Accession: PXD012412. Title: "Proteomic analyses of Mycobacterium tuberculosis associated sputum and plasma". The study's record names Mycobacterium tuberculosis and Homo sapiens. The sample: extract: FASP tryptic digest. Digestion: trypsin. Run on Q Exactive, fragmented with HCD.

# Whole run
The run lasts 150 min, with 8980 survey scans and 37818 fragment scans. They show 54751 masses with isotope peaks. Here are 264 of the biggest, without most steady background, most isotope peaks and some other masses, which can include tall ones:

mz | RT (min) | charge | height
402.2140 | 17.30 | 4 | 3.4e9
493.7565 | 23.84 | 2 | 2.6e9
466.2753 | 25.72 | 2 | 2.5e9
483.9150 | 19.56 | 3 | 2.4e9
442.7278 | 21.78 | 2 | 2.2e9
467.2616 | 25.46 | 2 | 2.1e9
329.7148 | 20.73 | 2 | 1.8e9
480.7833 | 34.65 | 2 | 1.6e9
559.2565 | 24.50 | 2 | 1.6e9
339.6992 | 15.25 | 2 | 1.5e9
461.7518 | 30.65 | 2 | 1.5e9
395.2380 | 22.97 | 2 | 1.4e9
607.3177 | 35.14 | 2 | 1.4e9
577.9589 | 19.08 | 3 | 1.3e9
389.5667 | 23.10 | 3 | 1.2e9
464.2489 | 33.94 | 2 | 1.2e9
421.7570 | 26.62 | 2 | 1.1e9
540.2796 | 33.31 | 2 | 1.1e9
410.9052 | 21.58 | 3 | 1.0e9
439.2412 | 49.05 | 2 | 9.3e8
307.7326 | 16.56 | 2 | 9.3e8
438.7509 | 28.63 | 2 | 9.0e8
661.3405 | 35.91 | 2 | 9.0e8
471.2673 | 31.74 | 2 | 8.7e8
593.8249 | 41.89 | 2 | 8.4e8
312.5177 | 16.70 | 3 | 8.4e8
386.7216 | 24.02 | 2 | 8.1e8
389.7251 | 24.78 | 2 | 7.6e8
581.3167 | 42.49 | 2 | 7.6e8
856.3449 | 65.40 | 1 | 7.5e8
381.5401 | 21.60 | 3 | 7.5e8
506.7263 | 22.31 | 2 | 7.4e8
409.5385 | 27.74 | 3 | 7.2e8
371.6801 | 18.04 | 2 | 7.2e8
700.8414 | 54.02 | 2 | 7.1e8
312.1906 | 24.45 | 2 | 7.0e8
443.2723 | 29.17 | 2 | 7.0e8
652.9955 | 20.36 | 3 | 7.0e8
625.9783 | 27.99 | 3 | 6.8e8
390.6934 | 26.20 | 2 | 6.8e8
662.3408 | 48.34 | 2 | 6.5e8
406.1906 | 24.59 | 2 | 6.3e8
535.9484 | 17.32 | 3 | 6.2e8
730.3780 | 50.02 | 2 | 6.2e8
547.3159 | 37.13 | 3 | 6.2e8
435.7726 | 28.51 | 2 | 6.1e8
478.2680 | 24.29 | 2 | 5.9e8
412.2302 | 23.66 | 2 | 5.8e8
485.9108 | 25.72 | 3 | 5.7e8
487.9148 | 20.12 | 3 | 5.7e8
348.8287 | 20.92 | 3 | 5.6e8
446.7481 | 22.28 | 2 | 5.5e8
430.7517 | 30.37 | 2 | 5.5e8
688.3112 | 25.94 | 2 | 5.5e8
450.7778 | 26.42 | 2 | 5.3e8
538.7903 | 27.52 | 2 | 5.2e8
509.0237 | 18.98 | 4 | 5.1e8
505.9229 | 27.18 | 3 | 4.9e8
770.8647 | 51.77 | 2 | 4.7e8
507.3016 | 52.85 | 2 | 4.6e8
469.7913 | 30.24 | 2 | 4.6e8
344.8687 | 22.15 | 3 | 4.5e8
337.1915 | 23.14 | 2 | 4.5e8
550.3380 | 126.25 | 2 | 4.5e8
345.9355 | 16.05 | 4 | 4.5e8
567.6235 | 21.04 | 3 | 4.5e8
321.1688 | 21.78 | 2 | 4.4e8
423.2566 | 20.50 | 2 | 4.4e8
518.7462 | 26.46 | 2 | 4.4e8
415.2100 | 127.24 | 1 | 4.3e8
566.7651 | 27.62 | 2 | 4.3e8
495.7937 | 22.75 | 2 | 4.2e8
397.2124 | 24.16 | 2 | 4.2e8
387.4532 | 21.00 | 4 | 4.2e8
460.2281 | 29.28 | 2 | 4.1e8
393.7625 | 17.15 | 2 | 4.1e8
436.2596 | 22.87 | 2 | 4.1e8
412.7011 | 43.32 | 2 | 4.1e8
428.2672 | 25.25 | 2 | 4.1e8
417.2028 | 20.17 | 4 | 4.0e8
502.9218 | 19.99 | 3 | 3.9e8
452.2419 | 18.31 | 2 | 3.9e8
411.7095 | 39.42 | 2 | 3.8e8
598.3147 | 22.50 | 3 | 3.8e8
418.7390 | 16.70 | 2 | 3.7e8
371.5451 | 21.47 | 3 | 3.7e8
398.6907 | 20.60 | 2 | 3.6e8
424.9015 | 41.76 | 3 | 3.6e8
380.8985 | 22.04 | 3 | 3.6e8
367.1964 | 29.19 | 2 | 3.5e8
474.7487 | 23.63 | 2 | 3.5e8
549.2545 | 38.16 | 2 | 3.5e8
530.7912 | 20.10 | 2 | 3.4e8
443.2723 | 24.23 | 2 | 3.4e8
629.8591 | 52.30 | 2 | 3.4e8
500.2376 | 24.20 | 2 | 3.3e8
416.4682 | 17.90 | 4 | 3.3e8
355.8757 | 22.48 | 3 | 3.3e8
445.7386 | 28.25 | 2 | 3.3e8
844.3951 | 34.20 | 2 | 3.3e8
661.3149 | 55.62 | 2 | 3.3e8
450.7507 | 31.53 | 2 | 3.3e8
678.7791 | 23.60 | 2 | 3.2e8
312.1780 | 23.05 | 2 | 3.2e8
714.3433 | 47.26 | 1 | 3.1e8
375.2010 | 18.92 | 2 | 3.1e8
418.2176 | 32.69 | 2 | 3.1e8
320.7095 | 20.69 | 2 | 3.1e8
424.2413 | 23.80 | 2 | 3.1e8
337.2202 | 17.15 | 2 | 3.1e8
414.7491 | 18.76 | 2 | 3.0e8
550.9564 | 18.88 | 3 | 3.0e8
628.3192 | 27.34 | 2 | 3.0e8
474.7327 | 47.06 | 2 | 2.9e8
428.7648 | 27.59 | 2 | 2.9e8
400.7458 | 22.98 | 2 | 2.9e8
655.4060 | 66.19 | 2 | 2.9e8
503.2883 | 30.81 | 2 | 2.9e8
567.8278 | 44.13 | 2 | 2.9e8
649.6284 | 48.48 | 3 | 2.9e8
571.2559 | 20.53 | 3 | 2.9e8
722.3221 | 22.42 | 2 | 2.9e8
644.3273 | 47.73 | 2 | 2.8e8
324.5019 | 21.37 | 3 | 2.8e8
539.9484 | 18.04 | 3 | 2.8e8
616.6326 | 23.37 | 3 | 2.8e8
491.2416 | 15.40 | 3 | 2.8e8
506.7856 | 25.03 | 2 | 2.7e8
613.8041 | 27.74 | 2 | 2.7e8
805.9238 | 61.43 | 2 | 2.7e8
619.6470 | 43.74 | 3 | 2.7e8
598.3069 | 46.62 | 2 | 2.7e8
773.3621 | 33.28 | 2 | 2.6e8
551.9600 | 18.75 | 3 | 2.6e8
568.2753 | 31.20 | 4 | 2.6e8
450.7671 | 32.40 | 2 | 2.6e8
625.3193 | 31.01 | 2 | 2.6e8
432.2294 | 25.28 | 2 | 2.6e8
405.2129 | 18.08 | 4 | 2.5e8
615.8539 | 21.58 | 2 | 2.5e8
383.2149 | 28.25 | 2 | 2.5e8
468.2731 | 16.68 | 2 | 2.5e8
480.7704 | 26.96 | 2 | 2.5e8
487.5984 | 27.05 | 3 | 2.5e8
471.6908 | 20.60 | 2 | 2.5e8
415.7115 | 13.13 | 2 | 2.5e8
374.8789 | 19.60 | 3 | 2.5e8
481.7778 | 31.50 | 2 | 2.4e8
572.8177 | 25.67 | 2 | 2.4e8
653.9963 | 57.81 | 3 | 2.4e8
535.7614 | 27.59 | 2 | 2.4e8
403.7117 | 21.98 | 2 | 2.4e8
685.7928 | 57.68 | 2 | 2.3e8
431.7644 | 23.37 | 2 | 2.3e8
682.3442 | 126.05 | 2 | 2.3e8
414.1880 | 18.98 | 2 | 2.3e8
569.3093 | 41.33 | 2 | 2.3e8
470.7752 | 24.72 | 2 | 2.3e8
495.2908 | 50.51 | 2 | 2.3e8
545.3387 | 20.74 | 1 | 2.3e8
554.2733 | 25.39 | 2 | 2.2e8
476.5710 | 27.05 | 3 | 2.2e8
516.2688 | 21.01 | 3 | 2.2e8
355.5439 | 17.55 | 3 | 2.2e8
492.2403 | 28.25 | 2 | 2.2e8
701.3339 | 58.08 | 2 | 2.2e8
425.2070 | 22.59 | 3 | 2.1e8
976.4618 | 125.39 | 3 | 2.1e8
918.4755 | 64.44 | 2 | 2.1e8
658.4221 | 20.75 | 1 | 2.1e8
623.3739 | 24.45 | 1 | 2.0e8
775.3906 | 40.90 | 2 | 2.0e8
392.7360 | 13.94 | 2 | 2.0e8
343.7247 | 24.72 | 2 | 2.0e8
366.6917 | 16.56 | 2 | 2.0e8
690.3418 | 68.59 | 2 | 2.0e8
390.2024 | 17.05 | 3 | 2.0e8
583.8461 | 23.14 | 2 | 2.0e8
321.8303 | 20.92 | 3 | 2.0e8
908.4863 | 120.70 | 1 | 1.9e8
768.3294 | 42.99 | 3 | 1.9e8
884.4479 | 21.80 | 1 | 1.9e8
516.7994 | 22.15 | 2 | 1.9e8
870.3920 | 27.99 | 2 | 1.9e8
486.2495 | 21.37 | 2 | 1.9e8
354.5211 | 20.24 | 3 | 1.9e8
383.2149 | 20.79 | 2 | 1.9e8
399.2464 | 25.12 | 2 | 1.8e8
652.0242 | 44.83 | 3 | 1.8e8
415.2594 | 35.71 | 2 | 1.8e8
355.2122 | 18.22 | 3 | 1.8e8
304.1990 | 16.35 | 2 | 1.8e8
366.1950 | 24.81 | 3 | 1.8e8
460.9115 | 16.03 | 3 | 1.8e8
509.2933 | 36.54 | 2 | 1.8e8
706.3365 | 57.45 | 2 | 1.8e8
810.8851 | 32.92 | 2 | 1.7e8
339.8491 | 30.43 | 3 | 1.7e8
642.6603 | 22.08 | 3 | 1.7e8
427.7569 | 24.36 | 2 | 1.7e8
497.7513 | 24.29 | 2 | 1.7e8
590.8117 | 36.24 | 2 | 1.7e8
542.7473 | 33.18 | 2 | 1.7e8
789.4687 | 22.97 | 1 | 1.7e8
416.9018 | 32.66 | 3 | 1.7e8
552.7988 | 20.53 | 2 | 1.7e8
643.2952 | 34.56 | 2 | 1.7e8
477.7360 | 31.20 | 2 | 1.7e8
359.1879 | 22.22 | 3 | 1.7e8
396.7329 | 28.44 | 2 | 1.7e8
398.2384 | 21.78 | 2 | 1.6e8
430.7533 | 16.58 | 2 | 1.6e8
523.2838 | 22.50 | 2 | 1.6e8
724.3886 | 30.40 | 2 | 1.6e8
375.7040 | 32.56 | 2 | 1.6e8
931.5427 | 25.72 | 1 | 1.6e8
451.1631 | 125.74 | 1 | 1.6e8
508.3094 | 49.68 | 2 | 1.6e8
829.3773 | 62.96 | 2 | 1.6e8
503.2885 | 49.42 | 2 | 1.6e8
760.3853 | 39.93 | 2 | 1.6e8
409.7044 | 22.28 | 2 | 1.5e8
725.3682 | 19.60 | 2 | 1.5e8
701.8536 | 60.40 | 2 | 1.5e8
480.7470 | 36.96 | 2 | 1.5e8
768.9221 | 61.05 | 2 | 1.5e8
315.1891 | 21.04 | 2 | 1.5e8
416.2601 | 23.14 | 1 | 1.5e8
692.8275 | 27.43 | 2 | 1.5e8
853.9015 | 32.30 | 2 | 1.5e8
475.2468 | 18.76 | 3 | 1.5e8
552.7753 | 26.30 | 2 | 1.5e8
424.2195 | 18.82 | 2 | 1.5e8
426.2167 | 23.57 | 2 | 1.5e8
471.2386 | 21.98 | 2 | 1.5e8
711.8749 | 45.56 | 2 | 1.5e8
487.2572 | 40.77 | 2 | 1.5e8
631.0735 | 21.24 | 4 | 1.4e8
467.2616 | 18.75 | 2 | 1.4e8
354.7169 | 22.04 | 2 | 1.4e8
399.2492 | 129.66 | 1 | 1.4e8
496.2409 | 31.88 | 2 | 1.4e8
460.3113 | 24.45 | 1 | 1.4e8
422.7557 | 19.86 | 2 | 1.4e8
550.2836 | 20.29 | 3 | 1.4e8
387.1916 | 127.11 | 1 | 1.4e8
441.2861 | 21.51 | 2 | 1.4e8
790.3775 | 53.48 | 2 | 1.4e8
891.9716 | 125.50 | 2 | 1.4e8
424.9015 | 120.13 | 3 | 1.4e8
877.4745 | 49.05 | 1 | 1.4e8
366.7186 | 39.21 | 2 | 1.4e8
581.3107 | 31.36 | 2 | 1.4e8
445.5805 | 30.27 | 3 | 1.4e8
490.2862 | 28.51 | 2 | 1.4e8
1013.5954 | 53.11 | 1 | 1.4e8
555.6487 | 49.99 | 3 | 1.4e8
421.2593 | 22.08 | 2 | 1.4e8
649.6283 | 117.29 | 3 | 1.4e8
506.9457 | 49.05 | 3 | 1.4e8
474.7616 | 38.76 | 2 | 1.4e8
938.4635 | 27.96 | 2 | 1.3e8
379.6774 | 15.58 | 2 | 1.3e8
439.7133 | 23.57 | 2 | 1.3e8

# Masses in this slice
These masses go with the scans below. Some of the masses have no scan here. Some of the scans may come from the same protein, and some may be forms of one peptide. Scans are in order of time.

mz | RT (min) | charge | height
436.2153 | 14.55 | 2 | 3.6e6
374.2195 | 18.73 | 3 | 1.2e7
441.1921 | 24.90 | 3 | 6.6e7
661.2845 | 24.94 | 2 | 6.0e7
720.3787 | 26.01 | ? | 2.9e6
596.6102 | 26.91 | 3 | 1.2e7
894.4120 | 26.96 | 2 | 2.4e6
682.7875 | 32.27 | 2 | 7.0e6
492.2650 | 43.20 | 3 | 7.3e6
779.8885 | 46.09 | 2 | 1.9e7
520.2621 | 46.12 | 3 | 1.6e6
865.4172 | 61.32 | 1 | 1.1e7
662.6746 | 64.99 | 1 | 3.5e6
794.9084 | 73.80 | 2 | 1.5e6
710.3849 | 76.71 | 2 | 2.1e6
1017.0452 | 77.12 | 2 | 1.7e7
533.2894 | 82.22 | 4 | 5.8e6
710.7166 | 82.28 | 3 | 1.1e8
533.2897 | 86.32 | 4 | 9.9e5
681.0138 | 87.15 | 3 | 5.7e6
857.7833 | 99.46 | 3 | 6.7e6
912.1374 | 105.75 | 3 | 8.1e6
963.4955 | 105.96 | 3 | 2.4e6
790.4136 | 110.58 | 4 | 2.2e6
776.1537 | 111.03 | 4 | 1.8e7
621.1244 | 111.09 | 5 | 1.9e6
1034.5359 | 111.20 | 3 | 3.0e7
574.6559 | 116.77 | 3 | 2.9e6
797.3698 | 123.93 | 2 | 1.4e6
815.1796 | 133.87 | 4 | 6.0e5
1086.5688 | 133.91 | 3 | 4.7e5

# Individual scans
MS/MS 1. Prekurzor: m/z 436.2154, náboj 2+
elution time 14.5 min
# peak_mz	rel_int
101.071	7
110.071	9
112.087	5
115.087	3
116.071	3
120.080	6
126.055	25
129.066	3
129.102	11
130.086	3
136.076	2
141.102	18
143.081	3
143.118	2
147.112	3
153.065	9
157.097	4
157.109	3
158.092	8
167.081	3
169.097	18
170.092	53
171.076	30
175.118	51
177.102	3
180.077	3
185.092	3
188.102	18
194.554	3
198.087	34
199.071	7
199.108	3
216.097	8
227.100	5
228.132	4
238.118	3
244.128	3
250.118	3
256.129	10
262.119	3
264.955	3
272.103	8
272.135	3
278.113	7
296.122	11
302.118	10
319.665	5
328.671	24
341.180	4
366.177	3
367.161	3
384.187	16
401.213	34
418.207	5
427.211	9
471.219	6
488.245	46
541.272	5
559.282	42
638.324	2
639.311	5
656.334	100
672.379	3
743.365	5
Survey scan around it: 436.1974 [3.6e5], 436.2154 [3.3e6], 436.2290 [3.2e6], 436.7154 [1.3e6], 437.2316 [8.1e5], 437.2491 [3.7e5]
First choice: QSPASPER (confident)
Source protein: Keratin, type I cytoskeletal 13 (KRT13, P13646) (or a close relative), a common contaminant
Identified fragments:
175.118  y1
401.213  y3
488.245  y4
559.282  y5
656.334  y6
328.671  y6^2
743.365  y7
216.097  b2
384.187  b4
471.219  b5
157.109  y1-H2O
158.092  y1-NH3
541.272  y5-H2O
638.324  y6-H2O
639.311  y6-NH3
319.665  y6-H2O^2
198.087  b2-H2O
199.071  b2-NH3
296.122  b3-NH3
366.177  b4-H2O
367.161  b4-NH3
101.071  a1
188.102  a2
427.211  precursor-H2O^2
141.102  PA-CO internal
157.097  SP-CO internal
167.081  SP-H2O internal
169.097  PA internal
185.092  SP internal
199.108  PE-CO internal
227.100  PE internal
238.118  SPA-H2O internal
256.129  SPA internal
112.087  imm. R-NH3

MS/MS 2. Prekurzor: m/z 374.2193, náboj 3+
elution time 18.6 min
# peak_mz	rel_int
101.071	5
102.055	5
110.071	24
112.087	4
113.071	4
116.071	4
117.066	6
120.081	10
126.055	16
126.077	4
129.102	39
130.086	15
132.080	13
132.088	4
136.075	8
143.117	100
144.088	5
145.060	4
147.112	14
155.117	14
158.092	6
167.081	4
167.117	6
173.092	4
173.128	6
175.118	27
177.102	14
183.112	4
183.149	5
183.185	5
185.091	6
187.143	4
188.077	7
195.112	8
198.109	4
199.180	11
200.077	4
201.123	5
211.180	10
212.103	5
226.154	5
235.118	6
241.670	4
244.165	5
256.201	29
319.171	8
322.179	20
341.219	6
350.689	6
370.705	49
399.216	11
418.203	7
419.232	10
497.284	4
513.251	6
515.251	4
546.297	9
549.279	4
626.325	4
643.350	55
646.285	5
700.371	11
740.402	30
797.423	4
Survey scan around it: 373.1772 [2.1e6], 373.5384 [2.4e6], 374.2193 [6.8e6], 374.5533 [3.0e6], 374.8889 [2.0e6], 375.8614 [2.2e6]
First choice: unassigned

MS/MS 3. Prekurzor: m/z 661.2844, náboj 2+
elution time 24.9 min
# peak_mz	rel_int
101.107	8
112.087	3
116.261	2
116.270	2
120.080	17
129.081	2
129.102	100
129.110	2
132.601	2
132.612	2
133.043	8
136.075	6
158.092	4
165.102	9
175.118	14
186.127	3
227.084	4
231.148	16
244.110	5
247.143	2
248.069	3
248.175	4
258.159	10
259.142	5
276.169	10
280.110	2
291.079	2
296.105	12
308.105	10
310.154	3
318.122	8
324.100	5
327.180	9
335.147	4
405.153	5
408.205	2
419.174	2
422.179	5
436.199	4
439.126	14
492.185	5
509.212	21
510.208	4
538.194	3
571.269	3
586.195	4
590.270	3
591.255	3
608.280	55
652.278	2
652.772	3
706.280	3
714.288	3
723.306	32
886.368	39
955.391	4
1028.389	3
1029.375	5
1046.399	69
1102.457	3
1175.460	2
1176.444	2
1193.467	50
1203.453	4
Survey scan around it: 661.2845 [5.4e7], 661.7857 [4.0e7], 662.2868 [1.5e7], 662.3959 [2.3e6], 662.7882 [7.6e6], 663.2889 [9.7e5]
First choice: KFC(+57.02)YDVSSC(+57.02)R (confident)
Source protein: Protein LEG1 homolog (LEG1, Q6P5S2)
Identified fragments:
175.118  y1
335.147  y2
422.179  y3
509.212  y4
608.280  y5
723.306  y6
886.368  y7
1046.399  y8
1193.467  y9
276.169  b2
436.199  b3
714.288  b5
158.092  y1-NH3
318.122  y2-NH3
405.153  y3-NH3
492.185  y4-NH3
590.270  y5-H2O
591.255  y5-NH3
706.280  y6-NH3
1028.389  y8-H2O
1029.375  y8-NH3
1175.460  y9-H2O
1176.444  y9-NH3
258.159  b2-H2O
259.142  b2-NH3
419.174  b3-NH3
101.107  a1
248.175  a2
408.205  a3
652.278  precursor-H2O^2
652.772  precursor-NH3^2
248.069  SC(+57.02) internal
280.110  FC(+57.02)-CO internal
296.105  C(+57.02)Y-CO internal
308.105  FC(+57.02) internal
324.100  C(+57.02)Y internal
439.126  C(+57.02)YD internal
538.194  C(+57.02)YDV internal
586.195  FC(+57.02)YD internal
112.087  imm. R-NH3
120.080  imm. F
133.043  imm. C(cam)
136.075  imm. Y

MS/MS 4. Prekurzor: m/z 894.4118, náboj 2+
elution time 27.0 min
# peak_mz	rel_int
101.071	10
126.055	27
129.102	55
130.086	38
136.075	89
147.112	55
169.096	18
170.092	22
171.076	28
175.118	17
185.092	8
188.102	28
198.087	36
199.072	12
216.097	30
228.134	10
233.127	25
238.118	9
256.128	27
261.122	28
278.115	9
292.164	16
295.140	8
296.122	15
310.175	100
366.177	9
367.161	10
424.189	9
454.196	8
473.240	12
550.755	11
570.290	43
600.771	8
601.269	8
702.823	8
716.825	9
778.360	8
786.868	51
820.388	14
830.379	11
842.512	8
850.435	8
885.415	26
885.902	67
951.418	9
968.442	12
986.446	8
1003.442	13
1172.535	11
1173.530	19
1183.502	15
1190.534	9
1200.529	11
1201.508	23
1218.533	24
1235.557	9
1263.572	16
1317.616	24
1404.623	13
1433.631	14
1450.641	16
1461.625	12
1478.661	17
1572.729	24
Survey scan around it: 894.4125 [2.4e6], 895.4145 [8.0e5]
Relative to scan 1, this peptide measures about 916.39 Da heavier. Recurring here: that scan's b2. Shifted by that mass, divided by the ion's charge: that scan's y3 to 1317.616 (y10 here), y4 to 1404.623 (y11 here), y6 to 1572.729 (y13 here), y6^2 to 786.868 (y13^2 here).
First choice: QSPASPERDYSPYYK (confident)
Source protein: Keratin, type I cytoskeletal 13 (KRT13, P13646) (or a close relative), a common contaminant
Identified fragments:
147.112  y1
310.175  y2
473.240  y3
570.290  y4
820.388  y6
1317.616  y10
1404.623  y11
702.823  y11^2
1572.729  y13
786.868  y13^2
830.379  y14^2
216.097  b2
968.442  b9
1218.533  b11
1478.661  b13
129.102  y1-H2O
130.086  y1-NH3
292.164  y2-H2O
778.360  y13-NH3^2
198.087  b2-H2O
199.072  b2-NH3
295.140  b3-H2O
296.122  b3-NH3
366.177  b4-H2O
367.161  b4-NH3
454.196  b5-NH3
951.418  b9-NH3
1200.529  b11-H2O
1201.508  b11-NH3
600.771  b11-H2O^2
1461.625  b13-NH3
101.071  a1
188.102  a2
1190.534  a11
885.415  precursor-H2O^2
885.902  precursor-NH3^2
169.096  PA internal
185.092  SP internal
233.127  PY-CO internal
238.118  SPA-H2O internal
256.128  SPA internal
261.122  PY internal
424.189  PYY internal
136.075  imm. Y
601.269  b11-H2O^2 13C

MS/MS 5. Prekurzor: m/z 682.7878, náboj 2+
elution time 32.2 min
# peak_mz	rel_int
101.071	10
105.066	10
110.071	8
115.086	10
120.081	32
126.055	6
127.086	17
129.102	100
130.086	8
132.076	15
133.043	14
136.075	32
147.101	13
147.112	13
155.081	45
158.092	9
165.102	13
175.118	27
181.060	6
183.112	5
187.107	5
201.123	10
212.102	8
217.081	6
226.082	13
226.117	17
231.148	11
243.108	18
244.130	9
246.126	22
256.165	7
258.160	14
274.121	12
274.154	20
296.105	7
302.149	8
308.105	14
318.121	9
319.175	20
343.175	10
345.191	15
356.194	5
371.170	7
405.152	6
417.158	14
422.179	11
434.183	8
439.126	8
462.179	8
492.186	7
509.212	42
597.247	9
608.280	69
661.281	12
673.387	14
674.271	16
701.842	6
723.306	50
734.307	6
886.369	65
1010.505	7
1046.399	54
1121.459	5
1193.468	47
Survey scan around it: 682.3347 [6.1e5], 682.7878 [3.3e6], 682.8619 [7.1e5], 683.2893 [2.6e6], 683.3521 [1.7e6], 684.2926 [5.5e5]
Compared with scan 3, this peptide measures about 43.01 Da heavier. Shared peaks include that scan's y1, y3, y4, y5, y6, y7, y8 and y9. Moved by the same mass: that scan's b2 to 319.175.
First choice: (+43.01)-KFC(+57.02)YDVSSC(+57.02)R (probable)
Source protein: Protein LEG1 homolog (LEG1, Q6P5S2)
Identified fragments:
175.118  y1
422.179  y3
509.212  y4
608.280  y5
723.306  y6
886.369  y7
1046.399  y8
1193.468  y9
319.175  b2
158.092  y1-NH3
318.121  y2-NH3
405.152  y3-NH3
492.186  y4-NH3
302.149  b2-NH3
462.179  b3-NH3
674.271  precursor-NH3^2
187.107  VS internal
308.105  FC(+57.02) internal
439.126  C(+57.02)YD internal
120.081  imm. F
133.043  imm. C(cam)
136.075  imm. Y

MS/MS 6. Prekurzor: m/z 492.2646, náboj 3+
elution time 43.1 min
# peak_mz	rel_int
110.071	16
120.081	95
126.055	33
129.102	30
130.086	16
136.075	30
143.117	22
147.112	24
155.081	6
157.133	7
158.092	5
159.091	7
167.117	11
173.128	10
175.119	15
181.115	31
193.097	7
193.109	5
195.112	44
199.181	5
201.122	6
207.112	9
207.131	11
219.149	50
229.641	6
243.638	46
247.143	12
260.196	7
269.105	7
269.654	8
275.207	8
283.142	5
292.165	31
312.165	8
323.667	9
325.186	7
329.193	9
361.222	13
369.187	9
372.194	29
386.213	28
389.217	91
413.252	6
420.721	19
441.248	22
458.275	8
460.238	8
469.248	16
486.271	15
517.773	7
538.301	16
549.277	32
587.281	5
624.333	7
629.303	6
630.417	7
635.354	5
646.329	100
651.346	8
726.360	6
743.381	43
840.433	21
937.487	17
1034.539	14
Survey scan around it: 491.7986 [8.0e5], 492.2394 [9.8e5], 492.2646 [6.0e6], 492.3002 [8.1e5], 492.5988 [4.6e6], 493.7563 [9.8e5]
First choice: FVPPPPPPPYGPGR (confident)
Source protein: Submaxillary gland androgen-regulated protein 3B (SMR3B, P02814)
Identified fragments:
175.119  y1
329.193  y3
386.213  y4
549.277  y5
646.329  y6
323.667  y6^2
743.381  y7
372.194  y7^2
840.433  y8
420.721  y8^2
937.487  y9
469.248  y9^2
1034.539  y10
517.773  y10^2
247.143  b2
441.248  b4
538.301  b5
635.354  b6
158.092  y1-NH3
312.165  y3-NH3
369.187  y4-NH3
629.303  y6-NH3
726.360  y7-NH3
219.149  a2
413.252  a4
155.081  GP internal
167.117  PP-CO internal
195.112  PP internal
292.165  PPP internal
389.217  PPPP internal
486.271  PPPPP internal
120.081  imm. F
136.075  imm. Y

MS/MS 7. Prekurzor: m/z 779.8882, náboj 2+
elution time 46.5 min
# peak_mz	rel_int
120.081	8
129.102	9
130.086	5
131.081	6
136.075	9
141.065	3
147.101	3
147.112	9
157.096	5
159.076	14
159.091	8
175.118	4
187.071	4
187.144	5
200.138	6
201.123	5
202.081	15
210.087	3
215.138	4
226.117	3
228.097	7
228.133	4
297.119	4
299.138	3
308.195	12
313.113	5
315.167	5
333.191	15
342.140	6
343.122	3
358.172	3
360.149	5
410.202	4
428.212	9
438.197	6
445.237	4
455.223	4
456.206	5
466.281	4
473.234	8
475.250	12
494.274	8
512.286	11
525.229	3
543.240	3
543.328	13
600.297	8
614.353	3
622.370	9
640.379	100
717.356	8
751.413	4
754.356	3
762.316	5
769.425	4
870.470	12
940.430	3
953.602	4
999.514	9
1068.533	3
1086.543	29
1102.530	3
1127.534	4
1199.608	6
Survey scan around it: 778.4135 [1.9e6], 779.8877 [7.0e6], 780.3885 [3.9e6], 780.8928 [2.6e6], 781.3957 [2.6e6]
First choice: GTSNLSETEPPLWK (confident)
Source protein: Protein LEG1 homolog (LEG1, Q6P5S2)
Identified fragments:
147.112  y1
333.191  y2
543.328  y4
640.379  y5
769.425  y6
870.470  y7
999.514  y8
1086.543  y9
159.076  b2
360.149  b4
473.234  b5
129.102  y1-H2O
130.086  y1-NH3
751.413  y6-H2O
1068.533  y9-H2O
141.065  b2-H2O
228.097  b3-H2O
342.140  b4-H2O
343.122  b4-NH3
455.223  b5-H2O
456.206  b5-NH3
543.240  b6-NH3
131.081  a2
445.237  a5
200.138  NL-CO internal
201.123  LS internal
202.081  SN internal
228.133  NL internal
308.195  PPL internal
315.167  SNL internal
494.274  PPLW internal
159.091  imm. W

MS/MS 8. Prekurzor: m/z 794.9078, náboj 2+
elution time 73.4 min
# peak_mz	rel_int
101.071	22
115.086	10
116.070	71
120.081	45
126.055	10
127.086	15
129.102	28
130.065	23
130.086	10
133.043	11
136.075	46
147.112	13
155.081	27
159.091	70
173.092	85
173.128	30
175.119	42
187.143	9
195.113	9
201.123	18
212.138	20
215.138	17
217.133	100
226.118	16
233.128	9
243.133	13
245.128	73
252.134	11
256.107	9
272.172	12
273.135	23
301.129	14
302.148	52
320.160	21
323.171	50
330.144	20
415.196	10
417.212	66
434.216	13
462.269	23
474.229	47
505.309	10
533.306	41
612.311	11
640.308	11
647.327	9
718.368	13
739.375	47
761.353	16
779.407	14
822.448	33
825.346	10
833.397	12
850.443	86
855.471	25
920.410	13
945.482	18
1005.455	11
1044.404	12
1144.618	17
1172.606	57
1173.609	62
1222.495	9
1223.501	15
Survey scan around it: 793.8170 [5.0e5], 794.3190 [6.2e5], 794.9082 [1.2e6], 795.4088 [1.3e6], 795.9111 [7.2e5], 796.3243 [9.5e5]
First choice: GPYPPGPLAPPQPFGP (confident)
Source protein: Submaxillary gland androgen-regulated protein 3B (SMR3B, P02814)
Identified fragments:
116.070  y1
173.092  y2
320.160  y3
417.212  y4
739.375  y7
155.081  b2
415.196  b4
779.407  b8
850.443  b9
1172.606  b12
302.148  y3-H2O
127.086  a2
822.448  a9
1144.618  a12
252.134  PPG internal
323.171  PPQ internal
462.269  PPGPL internal
533.306  PPGPLA internal
101.071  imm. Q
120.081  imm. F
136.075  imm. Y
1173.609  b12 13C

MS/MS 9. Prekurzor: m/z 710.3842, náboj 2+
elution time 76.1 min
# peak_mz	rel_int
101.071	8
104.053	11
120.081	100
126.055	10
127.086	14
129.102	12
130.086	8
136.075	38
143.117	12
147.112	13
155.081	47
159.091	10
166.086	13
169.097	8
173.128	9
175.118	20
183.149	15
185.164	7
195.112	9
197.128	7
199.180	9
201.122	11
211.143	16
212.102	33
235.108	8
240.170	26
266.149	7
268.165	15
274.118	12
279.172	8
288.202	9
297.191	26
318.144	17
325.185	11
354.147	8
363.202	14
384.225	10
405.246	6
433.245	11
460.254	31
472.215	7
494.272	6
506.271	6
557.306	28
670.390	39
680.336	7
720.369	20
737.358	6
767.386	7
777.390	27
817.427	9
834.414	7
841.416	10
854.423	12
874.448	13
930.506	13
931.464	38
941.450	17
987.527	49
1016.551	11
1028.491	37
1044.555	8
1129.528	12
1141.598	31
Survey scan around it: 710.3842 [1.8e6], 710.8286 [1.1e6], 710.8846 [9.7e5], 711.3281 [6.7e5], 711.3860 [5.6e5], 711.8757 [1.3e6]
First choice: IPPPPPAPYGPGIF (confident)
Source protein: Submaxillary gland androgen-regulated protein 3B (SMR3B, P02814)
Identified fragments:
166.086  y1
279.172  y2
433.245  y4
211.143  b2
405.246  b4
670.390  b7
930.506  b9
987.527  b10
1141.598  b12
183.149  a2
212.102  GPG internal
266.149  PPA internal
268.165  PGI internal
318.144  PYG internal
325.185  GPGI internal
363.202  PPPA internal
460.254  PPPPA internal
472.215  PYGPG internal
557.306  PPPPPA internal
120.081  imm. F
136.075  imm. Y

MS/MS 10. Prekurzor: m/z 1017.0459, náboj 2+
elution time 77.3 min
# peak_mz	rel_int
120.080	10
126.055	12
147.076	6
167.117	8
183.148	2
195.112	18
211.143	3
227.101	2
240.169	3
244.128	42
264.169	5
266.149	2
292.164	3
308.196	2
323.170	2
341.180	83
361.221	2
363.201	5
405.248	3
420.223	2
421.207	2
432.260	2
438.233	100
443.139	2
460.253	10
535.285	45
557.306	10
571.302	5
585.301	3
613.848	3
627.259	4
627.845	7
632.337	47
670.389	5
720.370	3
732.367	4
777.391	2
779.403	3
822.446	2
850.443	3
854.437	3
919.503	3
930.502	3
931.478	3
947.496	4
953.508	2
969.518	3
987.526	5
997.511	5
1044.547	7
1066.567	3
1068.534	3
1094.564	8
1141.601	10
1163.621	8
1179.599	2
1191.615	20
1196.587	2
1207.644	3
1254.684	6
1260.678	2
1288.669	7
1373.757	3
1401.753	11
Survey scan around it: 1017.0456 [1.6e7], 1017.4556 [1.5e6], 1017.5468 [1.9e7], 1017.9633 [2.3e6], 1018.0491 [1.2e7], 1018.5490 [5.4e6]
Compared with scan 9, the neutral mass is about 613.32 Da heavier. Shared peaks include that scan's b2, b4, b7, b9, b10 and b12. Moved by the same mass: scan 9's y1 to 779.403 (y7 here).
First choice: IPPPPPAPYGPGIFPPPPPQ (confident)
Source protein: Submaxillary gland androgen-regulated protein 3B (SMR3B, P02814)
Identified fragments:
147.076  y1
244.128  y2
341.180  y3
438.233  y4
535.285  y5
632.337  y6
779.403  y7
211.143  b2
308.196  b3
405.248  b4
670.389  b7
930.502  b9
987.526  b10
1141.601  b12
1254.684  b13
1401.753  b14
227.101  y2-NH3
323.170  y3-H2O
420.223  y4-H2O
421.207  y4-NH3
969.518  b10-H2O
1066.567  b11-H2O
183.148  a2
1373.757  a14
167.117  PP-CO internal
195.112  PP internal
266.149  PPA internal
292.164  PPP internal
363.201  PPPA internal
460.253  PPPPA internal
557.306  PPPPPA internal
585.301  PYGPGI internal
120.080  imm. F

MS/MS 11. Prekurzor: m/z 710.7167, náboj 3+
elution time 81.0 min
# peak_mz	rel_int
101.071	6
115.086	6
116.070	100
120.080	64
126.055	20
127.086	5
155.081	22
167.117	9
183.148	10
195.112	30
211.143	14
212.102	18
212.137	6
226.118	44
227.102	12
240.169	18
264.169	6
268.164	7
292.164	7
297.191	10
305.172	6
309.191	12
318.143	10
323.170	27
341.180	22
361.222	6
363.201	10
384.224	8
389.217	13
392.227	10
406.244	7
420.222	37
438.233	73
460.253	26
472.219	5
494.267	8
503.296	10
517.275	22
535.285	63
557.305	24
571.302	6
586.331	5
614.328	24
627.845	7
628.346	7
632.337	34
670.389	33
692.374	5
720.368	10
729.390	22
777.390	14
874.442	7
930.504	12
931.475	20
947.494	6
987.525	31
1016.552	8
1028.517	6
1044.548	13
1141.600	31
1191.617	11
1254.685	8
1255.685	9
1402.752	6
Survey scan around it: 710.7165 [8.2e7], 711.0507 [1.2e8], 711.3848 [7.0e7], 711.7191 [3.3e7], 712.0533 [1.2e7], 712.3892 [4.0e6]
Against scan 10, this peptide measures about 97.05 Da heavier. Shared peaks include that scan's b2, b7, b9, b10, b12 and b13. Moved by the same mass: that scan's y2 to 341.180 (y3 here), y3 to 438.233 (y4 here), y4 to 535.285 (y5 here), y5 to 632.337 (y6 here), y6 to 729.390 (y7 here).
First choice: IPPPPPAPYGPGIFPPPPPQP (confident)
Source protein: Submaxillary gland androgen-regulated protein 3B (SMR3B, P02814)
Identified fragments:
116.070  y1
341.180  y3
438.233  y4
535.285  y5
632.337  y6
729.390  y7
211.143  b2
670.389  b7
930.504  b9
987.525  b10
1141.600  b12
1254.685  b13
226.118  y2-H2O
227.102  y2-NH3
323.170  y3-H2O
420.222  y4-H2O
183.148  a2
127.086  GP-CO internal
155.081  GP internal
167.117  PP-CO internal
195.112  PP internal
212.102  GPG internal
268.164  PGI internal
292.164  PPP internal
318.143  PYG internal
363.201  PPPA internal
389.217  PPPP internal
460.253  PPPPA internal
472.219  PYGPG internal
517.275  PPPPQ internal
557.305  PPPPPA internal
614.328  PPPPPQ internal
101.071  imm. Q
120.080  imm. F
1255.685  b13 13C

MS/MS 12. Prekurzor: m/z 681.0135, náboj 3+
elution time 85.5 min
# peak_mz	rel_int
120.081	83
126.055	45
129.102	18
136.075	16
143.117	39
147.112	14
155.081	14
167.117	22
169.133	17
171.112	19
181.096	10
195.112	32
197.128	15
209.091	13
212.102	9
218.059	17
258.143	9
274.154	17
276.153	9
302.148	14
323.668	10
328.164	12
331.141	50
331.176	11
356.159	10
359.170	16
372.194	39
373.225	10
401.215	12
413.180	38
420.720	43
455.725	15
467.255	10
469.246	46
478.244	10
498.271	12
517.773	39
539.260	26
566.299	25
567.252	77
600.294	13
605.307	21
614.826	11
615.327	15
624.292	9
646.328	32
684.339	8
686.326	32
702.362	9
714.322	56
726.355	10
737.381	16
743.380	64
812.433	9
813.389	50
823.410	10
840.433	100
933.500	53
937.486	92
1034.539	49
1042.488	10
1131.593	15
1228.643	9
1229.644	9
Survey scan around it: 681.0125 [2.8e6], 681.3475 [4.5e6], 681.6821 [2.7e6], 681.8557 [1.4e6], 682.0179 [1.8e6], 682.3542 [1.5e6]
First choice: (+57.02)-IWRRSFDIPPPPMDEK (unlikely)
Source protein: Phosphoglycerate mutase 2 (PGAM2, P15259), if the peptide is right
Identified fragments:
147.112  y1
276.153  y2
813.389  y7
455.725  y8^2
171.112  b1
1131.593  b8
566.299  b8^2
1228.643  b9
614.826  b9^2
129.102  y1-H2O
258.143  y2-H2O
143.117  a1
120.081  imm. F
615.327  b9^2 13C
1229.644  b9 13C

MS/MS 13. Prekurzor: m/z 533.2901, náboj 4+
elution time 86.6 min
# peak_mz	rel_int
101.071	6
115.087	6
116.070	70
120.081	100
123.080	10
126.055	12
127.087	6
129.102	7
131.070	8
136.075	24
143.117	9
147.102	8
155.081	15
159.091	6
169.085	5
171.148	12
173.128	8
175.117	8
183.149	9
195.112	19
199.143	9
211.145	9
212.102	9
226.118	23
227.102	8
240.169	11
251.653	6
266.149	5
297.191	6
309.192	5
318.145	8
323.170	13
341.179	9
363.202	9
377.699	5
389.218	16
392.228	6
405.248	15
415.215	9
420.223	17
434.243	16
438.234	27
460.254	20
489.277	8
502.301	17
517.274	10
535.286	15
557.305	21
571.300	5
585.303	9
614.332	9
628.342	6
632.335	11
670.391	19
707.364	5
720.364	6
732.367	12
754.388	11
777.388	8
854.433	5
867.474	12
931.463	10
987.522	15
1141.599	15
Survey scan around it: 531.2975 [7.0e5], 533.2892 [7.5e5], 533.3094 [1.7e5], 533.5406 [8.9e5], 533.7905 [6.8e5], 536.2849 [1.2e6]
Same neutral mass as scan 11, in a different charge state, but 6 min later. Recurring here: scan 11's b7, b10, b12, y1, y3, y4, y5 and y6.
First choice: IPPPPPAPYGPGIFPPPPPQP (confident)
Source protein: Submaxillary gland androgen-regulated protein 3B (SMR3B, P02814)
Identified fragments:
116.070  y1
341.179  y3
438.234  y4
535.286  y5
632.335  y6
211.145  b2
405.248  b4
502.301  b5
670.391  b7
987.522  b10
1141.599  b12
226.118  y2-H2O
227.102  y2-NH3
323.170  y3-H2O
420.223  y4-H2O
183.149  a2
127.087  GP-CO internal
155.081  GP internal
195.112  PP internal
212.102  GPG internal
266.149  PPA internal
318.145  PYG internal
363.202  PPPA internal
389.218  PPPP internal
460.254  PPPPA internal
517.274  PPPPQ internal
557.305  PPPPPA internal
585.303  PYGPGI internal
614.332  PPPPPQ internal
101.071  imm. Q
120.081  imm. F
136.075  imm. Y

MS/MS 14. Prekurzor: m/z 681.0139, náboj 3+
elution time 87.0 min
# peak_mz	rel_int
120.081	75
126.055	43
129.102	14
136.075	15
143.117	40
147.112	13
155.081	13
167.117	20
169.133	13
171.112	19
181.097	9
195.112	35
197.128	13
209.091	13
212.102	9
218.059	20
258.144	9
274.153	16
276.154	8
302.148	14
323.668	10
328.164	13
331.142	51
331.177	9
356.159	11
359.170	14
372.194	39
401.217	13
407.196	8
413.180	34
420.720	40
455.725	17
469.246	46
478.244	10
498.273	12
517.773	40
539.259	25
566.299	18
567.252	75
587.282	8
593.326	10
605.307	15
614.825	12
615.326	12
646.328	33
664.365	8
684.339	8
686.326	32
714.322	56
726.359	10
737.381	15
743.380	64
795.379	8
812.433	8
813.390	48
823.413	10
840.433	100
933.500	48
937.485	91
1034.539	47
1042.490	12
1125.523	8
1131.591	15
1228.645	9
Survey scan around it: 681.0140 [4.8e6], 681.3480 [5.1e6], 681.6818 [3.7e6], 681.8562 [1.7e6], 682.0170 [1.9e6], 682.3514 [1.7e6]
First choice: (+57.02)-IWRRSFDIPPPPMDEK (unlikely)
Source protein: Phosphoglycerate mutase 2 (PGAM2, P15259), if the peptide is right
Identified fragments:
147.112  y1
276.154  y2
813.390  y7
407.196  y7^2
455.725  y8^2
171.112  b1
1131.591  b8
566.299  b8^2
1228.645  b9
614.825  b9^2
129.102  y1-H2O
258.144  y2-H2O
795.379  y7-H2O
143.117  a1
120.081  imm. F
615.326  b9^2 13C

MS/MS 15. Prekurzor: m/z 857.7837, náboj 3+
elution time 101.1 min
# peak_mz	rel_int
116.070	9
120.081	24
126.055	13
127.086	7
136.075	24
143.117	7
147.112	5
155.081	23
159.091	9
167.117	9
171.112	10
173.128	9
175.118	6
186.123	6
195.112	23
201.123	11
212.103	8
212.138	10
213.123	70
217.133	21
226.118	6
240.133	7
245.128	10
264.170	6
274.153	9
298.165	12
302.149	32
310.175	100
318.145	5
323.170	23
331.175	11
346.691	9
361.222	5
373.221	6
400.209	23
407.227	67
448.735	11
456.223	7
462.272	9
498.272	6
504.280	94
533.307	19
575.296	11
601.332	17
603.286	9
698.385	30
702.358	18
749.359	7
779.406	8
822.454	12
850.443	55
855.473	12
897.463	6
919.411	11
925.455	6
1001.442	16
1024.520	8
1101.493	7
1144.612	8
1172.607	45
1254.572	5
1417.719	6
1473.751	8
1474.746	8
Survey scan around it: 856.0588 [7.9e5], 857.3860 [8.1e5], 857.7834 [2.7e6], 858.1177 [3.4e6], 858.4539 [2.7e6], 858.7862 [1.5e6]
Relative to scan 8, the neutral mass is about 982.53 Da heavier. Recurring here: scan 8's b2, b8, b9, b12 and y1.
First choice: GPYPPGPLAPPQPFGPGFVPPPPPPP (confident)
Source protein: Submaxillary gland androgen-regulated protein 3B (SMR3B, P02814)
Identified fragments:
116.070  y1
213.123  y2
310.175  y3
407.227  y4
504.280  y5
601.332  y6
698.385  y7
155.081  b2
318.145  b3
779.406  b8
850.443  b9
1172.607  b12
1473.751  b15
195.112  y2-H2O
127.086  a2
822.454  a9
1144.612  a12
212.103  GPG internal
217.133  PF-CO internal
226.118  PQ internal
245.128  PF internal
302.149  PFG internal
323.170  PPQ internal
456.223  PFGPG internal
462.272  PPGPL internal
498.272  PGFVP internal
533.307  PPGPLA internal
120.081  imm. F
136.075  imm. Y
1474.746  b15 13C

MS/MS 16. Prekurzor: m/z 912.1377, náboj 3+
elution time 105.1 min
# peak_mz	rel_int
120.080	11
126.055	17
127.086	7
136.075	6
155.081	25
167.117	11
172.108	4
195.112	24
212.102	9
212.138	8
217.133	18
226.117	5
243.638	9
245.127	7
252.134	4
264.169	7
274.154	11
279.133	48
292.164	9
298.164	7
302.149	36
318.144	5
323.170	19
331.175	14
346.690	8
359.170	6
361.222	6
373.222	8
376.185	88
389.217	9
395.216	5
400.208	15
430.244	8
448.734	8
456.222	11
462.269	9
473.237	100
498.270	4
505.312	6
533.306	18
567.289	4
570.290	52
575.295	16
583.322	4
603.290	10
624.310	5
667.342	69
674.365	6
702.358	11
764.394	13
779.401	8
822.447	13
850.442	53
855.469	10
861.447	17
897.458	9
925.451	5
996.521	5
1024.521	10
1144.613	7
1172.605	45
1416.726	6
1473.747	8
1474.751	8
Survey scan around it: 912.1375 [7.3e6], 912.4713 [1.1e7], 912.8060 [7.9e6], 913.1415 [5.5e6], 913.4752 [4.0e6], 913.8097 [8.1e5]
Against scan 15, this peptide measures about 163.06 Da heavier. Recurring here: that scan's b2, b3, b8, b9, b12 and b15. Shifted by that mass: scan 15's y1 to 279.133 (y2 here), y2 to 376.185 (y3 here), y3 to 473.237 (y4 here), y4 to 570.290 (y5 here), y5 to 667.342 (y6 here).
First choice: GPYPPGPLAPPQPFGPGFVPPPPPPPY (confident)
Source protein: Submaxillary gland androgen-regulated protein 3B (SMR3B, P02814)
Identified fragments:
279.133  y2
376.185  y3
473.237  y4
570.290  y5
667.342  y6
764.394  y7
861.447  y8
155.081  b2
318.144  b3
779.401  b8
850.442  b9
1172.605  b12
1416.726  b14
1473.747  b15
127.086  a2
822.447  a9
1144.613  a12
167.117  PP-CO internal
195.112  PP internal
212.102  GPG internal
217.133  PF-CO internal
226.117  PQ internal
245.127  PF internal
252.134  PPG internal
292.164  PPP internal
302.149  PFG internal
323.170  PPQ internal
359.170  FGPG internal
389.217  PPPP internal
456.222  PFGPG internal
462.269  PPGPL internal
498.270  PGFVP internal
533.306  PPGPLA internal
567.289  PPQPF internal
583.322  PPPPPP internal
603.290  PFGPGF internal
624.310  PPQPFG internal
120.080  imm. F
136.075  imm. Y
1474.751  b15 13C

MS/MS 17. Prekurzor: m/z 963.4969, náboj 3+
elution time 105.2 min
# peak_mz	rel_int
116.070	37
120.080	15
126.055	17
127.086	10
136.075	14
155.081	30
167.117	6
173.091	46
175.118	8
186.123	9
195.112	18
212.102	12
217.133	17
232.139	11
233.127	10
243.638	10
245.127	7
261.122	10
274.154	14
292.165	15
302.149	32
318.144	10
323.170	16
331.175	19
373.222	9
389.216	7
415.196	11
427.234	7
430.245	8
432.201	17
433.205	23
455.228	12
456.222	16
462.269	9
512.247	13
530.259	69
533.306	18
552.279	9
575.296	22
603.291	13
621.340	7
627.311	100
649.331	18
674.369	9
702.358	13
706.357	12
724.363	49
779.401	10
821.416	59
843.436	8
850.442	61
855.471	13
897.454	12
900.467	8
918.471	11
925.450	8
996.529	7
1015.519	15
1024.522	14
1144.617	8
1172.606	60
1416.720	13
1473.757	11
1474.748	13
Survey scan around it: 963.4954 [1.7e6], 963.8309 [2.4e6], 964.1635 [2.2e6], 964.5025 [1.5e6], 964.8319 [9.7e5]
Compared with scan 16, this peptide measures about 154.08 Da heavier. The peaks in common include scan 16's b2, b3, b8, b9, b12, b14 and b15. Moved by the same mass: that scan's y2 to 433.205 (y4 here), y3 to 530.259 (y5 here), y4 to 627.311 (y6 here), y5 to 724.363 (y7 here), y6 to 821.416 (y8 here).
First choice: GPYPPGPLAPPQPFGPGFVPPPPPPPYGP (confident)
Source protein: Submaxillary gland androgen-regulated protein 3B (SMR3B, P02814)
Identified fragments:
116.070  y1
173.091  y2
433.205  y4
530.259  y5
627.311  y6
724.363  y7
821.416  y8
918.471  y9
1015.519  y10
155.081  b2
318.144  b3
415.196  b4
512.247  b5
779.401  b8
850.442  b9
1172.606  b12
1416.720  b14
1473.757  b15
127.086  a2
1144.617  a12
167.117  PP-CO internal
195.112  PP internal
212.102  GPG internal
217.133  PF-CO internal
233.127  PY-CO internal
245.127  PF internal
261.122  PY internal
292.165  PPP internal
302.149  PFG internal
323.170  PPQ internal
389.216  PPPP internal
455.228  PYPP internal
456.222  PFGPG internal
462.269  PPGPL internal
533.306  PPGPLA internal
552.279  PPPPY internal
603.291  PFGPGF internal
649.331  PPPPPY internal
120.080  imm. F
136.075  imm. Y
1474.748  b15 13C

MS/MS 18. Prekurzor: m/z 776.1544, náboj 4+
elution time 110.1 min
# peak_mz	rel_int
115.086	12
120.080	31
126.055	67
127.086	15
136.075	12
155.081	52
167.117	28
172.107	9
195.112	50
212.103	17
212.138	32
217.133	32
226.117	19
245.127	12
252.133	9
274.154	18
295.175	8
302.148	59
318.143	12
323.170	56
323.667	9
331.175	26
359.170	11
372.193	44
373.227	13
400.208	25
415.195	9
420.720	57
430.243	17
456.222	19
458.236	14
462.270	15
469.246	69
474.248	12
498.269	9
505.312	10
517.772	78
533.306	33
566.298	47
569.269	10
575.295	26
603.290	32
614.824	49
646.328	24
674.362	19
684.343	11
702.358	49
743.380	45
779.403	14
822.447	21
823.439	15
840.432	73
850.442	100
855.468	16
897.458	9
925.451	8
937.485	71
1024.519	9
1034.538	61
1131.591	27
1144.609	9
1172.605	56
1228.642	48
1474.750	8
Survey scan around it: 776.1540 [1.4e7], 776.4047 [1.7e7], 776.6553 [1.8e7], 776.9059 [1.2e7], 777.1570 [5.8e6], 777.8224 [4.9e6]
Compared with scan 17, this peptide measures about 213.12 Da heavier. Recurring here: that scan's b2, b3, b4, b8, b9 and b12. Shifted by that mass: that scan's y4 to 646.328 (y6 here), y5 to 743.380 (y7 here), y6 to 840.432 (y8 here), y7 to 937.485 (y9 here), y8 to 1034.538 (y10 here).
First choice: GPYPPGPLAPPQPFGPGFVPPPPPPPYGPGR (probable)
Source protein: Submaxillary gland androgen-regulated protein 3B (SMR3B, P02814)
Identified fragments:
646.328  y6
323.667  y6^2
743.380  y7
372.193  y7^2
840.432  y8
420.720  y8^2
937.485  y9
469.246  y9^2
1034.538  y10
517.772  y10^2
1131.591  y11
566.298  y11^2
1228.642  y12
614.824  y12^2
155.081  b2
318.143  b3
415.195  b4
569.269  b6
779.403  b8
850.442  b9
1172.605  b12
127.086  a2
822.447  a9
1144.609  a12
167.117  PP-CO internal
195.112  PP internal
212.103  GPG internal
217.133  PF-CO internal
226.117  PQ internal
245.127  PF internal
252.133  PPG internal
302.148  PFG internal
323.170  PPQ internal
359.170  FGPG internal
456.222  PFGPG internal
462.270  PPGPL internal
498.269  PGFVP internal
533.306  PPGPLA internal
603.290  PFGPGF internal
120.080  imm. F
136.075  imm. Y

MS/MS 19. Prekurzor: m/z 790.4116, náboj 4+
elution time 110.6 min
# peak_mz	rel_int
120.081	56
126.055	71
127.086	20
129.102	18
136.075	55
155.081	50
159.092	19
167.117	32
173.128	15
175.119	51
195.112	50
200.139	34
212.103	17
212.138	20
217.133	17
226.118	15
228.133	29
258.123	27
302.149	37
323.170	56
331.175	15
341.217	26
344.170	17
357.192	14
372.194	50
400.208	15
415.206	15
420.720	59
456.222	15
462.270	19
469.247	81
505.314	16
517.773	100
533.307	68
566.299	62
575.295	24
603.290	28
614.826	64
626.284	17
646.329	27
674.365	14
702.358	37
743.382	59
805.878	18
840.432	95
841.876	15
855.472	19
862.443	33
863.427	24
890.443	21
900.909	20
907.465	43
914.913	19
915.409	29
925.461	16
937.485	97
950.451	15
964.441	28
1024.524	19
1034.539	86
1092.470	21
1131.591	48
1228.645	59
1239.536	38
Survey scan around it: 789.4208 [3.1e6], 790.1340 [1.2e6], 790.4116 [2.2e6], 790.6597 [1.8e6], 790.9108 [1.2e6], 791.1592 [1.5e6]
First choice: (+57.02)-GPYPPGPLAPPQPFGPGFVPPPPPPPYGPGR (unlikely)
Source protein: Submaxillary gland androgen-regulated protein 3B (SMR3B, P02814), if the peptide is right
Identified fragments:
175.119  y1
646.329  y6
743.382  y7
372.194  y7^2
840.432  y8
420.720  y8^2
937.485  y9
469.247  y9^2
1034.539  y10
517.773  y10^2
1131.591  y11
566.299  y11^2
1228.645  y12
614.826  y12^2
212.103  b2
907.465  b9
127.086  PG-CO internal
155.081  PG internal
167.117  PP-CO internal
195.112  PP internal
226.118  PQ internal
302.149  PFG internal
323.170  PPQ internal
456.222  PFGPG internal
462.270  PPGPL internal
533.307  PPGPLA internal
603.290  PFGPGF internal
120.081  imm. F
136.075  imm. Y

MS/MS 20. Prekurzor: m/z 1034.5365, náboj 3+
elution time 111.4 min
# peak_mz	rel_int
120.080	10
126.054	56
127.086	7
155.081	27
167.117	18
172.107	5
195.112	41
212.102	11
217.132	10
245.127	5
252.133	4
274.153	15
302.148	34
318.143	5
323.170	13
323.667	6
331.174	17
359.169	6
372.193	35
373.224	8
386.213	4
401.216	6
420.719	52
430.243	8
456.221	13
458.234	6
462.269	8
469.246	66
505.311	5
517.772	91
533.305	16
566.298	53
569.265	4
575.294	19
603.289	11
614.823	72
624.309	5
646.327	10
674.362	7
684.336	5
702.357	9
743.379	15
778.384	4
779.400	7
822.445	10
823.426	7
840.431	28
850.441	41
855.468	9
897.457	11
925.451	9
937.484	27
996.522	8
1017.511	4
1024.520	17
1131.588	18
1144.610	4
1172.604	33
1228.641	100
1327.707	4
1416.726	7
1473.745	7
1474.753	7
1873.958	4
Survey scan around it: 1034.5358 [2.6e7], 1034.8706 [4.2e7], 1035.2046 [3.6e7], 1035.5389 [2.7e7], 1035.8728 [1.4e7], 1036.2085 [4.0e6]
The same neutral mass as scan 18, in a different charge state. Recurring here: that scan's y8^2, y9, y9^2, y10^2, y11, y11^2, y12 and y12^2.
First choice: GPYPPGPLAPPQPFGPGFVPPPPPPPYGPGR (confident)
Source protein: Submaxillary gland androgen-regulated protein 3B (SMR3B, P02814)
Identified fragments:
386.213  y4
646.327  y6
323.667  y6^2
743.379  y7
372.193  y7^2
840.431  y8
420.719  y8^2
937.484  y9
469.246  y9^2
517.772  y10^2
1131.588  y11
566.298  y11^2
1228.641  y12
614.823  y12^2
1327.707  y13
155.081  b2
318.143  b3
569.265  b6
779.400  b8
850.441  b9
1172.604  b12
1416.726  b14
1473.745  b15
1873.958  b19
1017.511  y10-NH3
127.086  a2
822.445  a9
1144.610  a12
167.117  PP-CO internal
195.112  PP internal
212.102  GPG internal
217.132  PF-CO internal
245.127  PF internal
252.133  PPG internal
302.148  PFG internal
323.170  PPQ internal
359.169  FGPG internal
401.216  PGFV internal
456.221  PFGPG internal
462.269  PPGPL internal
533.305  PPGPLA internal
603.289  PFGPGF internal
624.309  PPQPFG internal
120.080  imm. F
1474.753  b15 13C

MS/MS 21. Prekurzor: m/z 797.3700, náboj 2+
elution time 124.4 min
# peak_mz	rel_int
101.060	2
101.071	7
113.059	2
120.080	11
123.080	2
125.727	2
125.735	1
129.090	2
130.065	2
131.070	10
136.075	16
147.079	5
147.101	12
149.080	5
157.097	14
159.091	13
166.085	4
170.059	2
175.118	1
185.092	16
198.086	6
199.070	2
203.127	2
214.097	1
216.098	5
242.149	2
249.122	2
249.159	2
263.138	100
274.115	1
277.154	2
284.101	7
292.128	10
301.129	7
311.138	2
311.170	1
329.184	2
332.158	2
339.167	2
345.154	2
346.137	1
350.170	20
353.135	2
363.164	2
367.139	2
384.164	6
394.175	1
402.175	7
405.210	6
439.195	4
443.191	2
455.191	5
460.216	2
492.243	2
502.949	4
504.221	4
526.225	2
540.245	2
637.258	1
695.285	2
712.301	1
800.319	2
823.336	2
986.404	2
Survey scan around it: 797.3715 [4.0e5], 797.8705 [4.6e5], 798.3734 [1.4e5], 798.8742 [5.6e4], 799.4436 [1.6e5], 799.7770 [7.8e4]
First choice: WNTFYQYLQSPF (confident)
Source protein: Protein LEG1 homolog (LEG1, Q6P5S2)
Identified fragments:
166.085  y1
263.138  y2
350.170  y3
301.129  b2
402.175  b3
712.301  b5
332.158  y3-H2O
460.216  y4-H2O
284.101  b2-NH3
384.164  b3-H2O
695.285  b5-NH3
823.336  b6-NH3
986.404  b7-NH3
157.097  SP-CO internal
185.092  SP internal
198.086  NT-H2O internal
216.098  NT internal
242.149  LQ internal
249.122  TF internal
249.159  YL-CO internal
277.154  YL internal
292.128  YQ internal
311.138  FY internal
345.154  NTF-H2O internal
363.164  NTF internal
405.210  QYL internal
439.195  FYQ internal
455.191  YQY internal
492.243  YLQS internal
526.225  NTFY internal
540.245  TFYQ internal
101.071  imm. Q
120.080  imm. F
136.075  imm. Y
159.091  imm. W

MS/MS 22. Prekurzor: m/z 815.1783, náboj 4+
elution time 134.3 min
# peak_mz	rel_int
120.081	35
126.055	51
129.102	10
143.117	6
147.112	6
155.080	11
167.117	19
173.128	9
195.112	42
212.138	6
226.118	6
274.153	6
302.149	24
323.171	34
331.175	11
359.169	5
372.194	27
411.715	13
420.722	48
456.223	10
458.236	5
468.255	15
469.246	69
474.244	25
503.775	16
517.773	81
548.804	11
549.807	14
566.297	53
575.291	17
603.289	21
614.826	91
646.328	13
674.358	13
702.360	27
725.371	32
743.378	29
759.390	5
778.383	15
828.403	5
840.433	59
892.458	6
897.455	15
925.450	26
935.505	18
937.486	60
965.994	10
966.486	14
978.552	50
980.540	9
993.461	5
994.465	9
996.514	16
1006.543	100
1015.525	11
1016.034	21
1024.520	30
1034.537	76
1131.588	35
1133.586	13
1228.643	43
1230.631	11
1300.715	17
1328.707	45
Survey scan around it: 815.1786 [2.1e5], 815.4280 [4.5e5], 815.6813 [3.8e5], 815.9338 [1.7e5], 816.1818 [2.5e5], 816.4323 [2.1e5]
Against scan 18, this peptide measures about 156.10 Da heavier. The peaks in common include scan 18's y9, y9^2, y10, y10^2, y11, y11^2, y12 and y12^2. Shifted by that mass: that scan's b3 to 474.244 (b4 here), b6 to 725.371 (b7 here), b8 to 935.505 (b9 here), b9 to 1006.543 (b10 here), b12 to 1328.707 (b13 here).
First choice: RGPYPPGPLAPPQPFGPGFVPPPPPPPYGPGR (probable)
Source protein: Submaxillary gland androgen-regulated protein 3B (SMR3B, P02814)
Identified fragments:
646.328  y6
743.378  y7
372.194  y7^2
840.433  y8
420.722  y8^2
937.486  y9
469.246  y9^2
1034.537  y10
517.773  y10^2
1131.588  y11
566.297  y11^2
1228.643  y12
614.826  y12^2
474.244  b4
725.371  b7
411.715  b8^2
935.505  b9
468.255  b9^2
1006.543  b10
503.775  b10^2
1328.707  b13
892.458  b18^2
965.994  b19^2
1015.525  b20^2
978.552  a10
1300.715  a13
155.080  GP internal
167.117  PP-CO internal
195.112  PP internal
226.118  PQ internal
302.149  PFG internal
323.171  PPQ internal
359.169  FGPG internal
456.223  PFGPG internal
603.289  PFGPGF internal
120.081  imm. F
1016.034  b20^2 13C

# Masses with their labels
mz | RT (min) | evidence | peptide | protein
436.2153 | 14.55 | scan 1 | QSPASPER | KRT13 (or a close relative), a contaminant
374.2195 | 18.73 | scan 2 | unknown | -
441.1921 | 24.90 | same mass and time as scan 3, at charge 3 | KFC(+57.02)YDVSSC(+57.02)R | LEG1
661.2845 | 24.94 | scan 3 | KFC(+57.02)YDVSSC(+57.02)R | LEG1
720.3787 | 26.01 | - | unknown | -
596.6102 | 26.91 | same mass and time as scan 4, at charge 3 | QSPASPERDYSPYYK | KRT13 (or a close relative), a contaminant
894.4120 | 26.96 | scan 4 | QSPASPERDYSPYYK | KRT13 (or a close relative), a contaminant
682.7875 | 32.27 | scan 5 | (+43.01)-KFC(+57.02)YDVSSC(+57.02)R | LEG1
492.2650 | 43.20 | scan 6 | FVPPPPPPPYGPGR | SMR3B
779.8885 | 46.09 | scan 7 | GTSNLSETEPPLWK | LEG1
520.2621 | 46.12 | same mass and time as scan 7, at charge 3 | GTSNLSETEPPLWK | LEG1
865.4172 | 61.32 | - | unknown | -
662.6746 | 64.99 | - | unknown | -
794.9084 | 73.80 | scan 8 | GPYPPGPLAPPQPFGP | SMR3B
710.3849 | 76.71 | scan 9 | IPPPPPAPYGPGIF | SMR3B
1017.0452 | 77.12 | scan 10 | IPPPPPAPYGPGIFPPPPPQ | SMR3B
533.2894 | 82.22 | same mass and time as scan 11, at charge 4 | IPPPPPAPYGPGIFPPPPPQP | SMR3B
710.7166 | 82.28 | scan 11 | IPPPPPAPYGPGIFPPPPPQP | SMR3B
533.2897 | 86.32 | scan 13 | IPPPPPAPYGPGIFPPPPPQP | SMR3B
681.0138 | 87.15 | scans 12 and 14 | (+57.02)-IWRRSFDIPPPPMDEK (only a guess) | PGAM2, if the peptide is right
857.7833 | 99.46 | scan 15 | GPYPPGPLAPPQPFGPGFVPPPPPPP | SMR3B
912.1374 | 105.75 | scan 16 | GPYPPGPLAPPQPFGPGFVPPPPPPPY | SMR3B
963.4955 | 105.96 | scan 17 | GPYPPGPLAPPQPFGPGFVPPPPPPPYGP | SMR3B
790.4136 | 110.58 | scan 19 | (+57.02)-GPYPPGPLAPPQPFGPGFVPPPPPPPYGPGR (only a guess) | SMR3B, if the peptide is right
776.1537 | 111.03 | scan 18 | GPYPPGPLAPPQPFGPGFVPPPPPPPYGPGR | SMR3B
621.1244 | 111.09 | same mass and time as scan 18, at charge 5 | GPYPPGPLAPPQPFGPGFVPPPPPPPYGPGR | SMR3B
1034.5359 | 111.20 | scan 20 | GPYPPGPLAPPQPFGPGFVPPPPPPPYGPGR | SMR3B
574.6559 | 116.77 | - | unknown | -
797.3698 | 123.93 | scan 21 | WNTFYQYLQSPF | LEG1
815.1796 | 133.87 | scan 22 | RGPYPPGPLAPPQPFGPGFVPPPPPPPYGPGR | SMR3B
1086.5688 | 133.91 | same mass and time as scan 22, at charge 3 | RGPYPPGPLAPPQPFGPGFVPPPPPPPYGPGR | SMR3B

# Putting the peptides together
- Scans 1 and 4: 2 peptides of Keratin, type I cytoskeletal 13 (KRT13, P13646), a common contaminant. These scans cover residues 143-157 of its 458 residues.
- Scans 3, 5, 7 and 21: 3 peptides of Protein LEG1 homolog (LEG1, Q6P5S2). These scans cover residues 21-34, 167-176 and 186-197 of its 330 residues.
- Scans 6, 8, 9, 10, 11, 13, 15, 16, 17, 18, 20 and 22: 10 peptides of Submaxillary gland androgen-regulated protein 3B (SMR3B, P02814). These scans cover residues 27-79 of its 79 residues. Scan 19 may belong here too.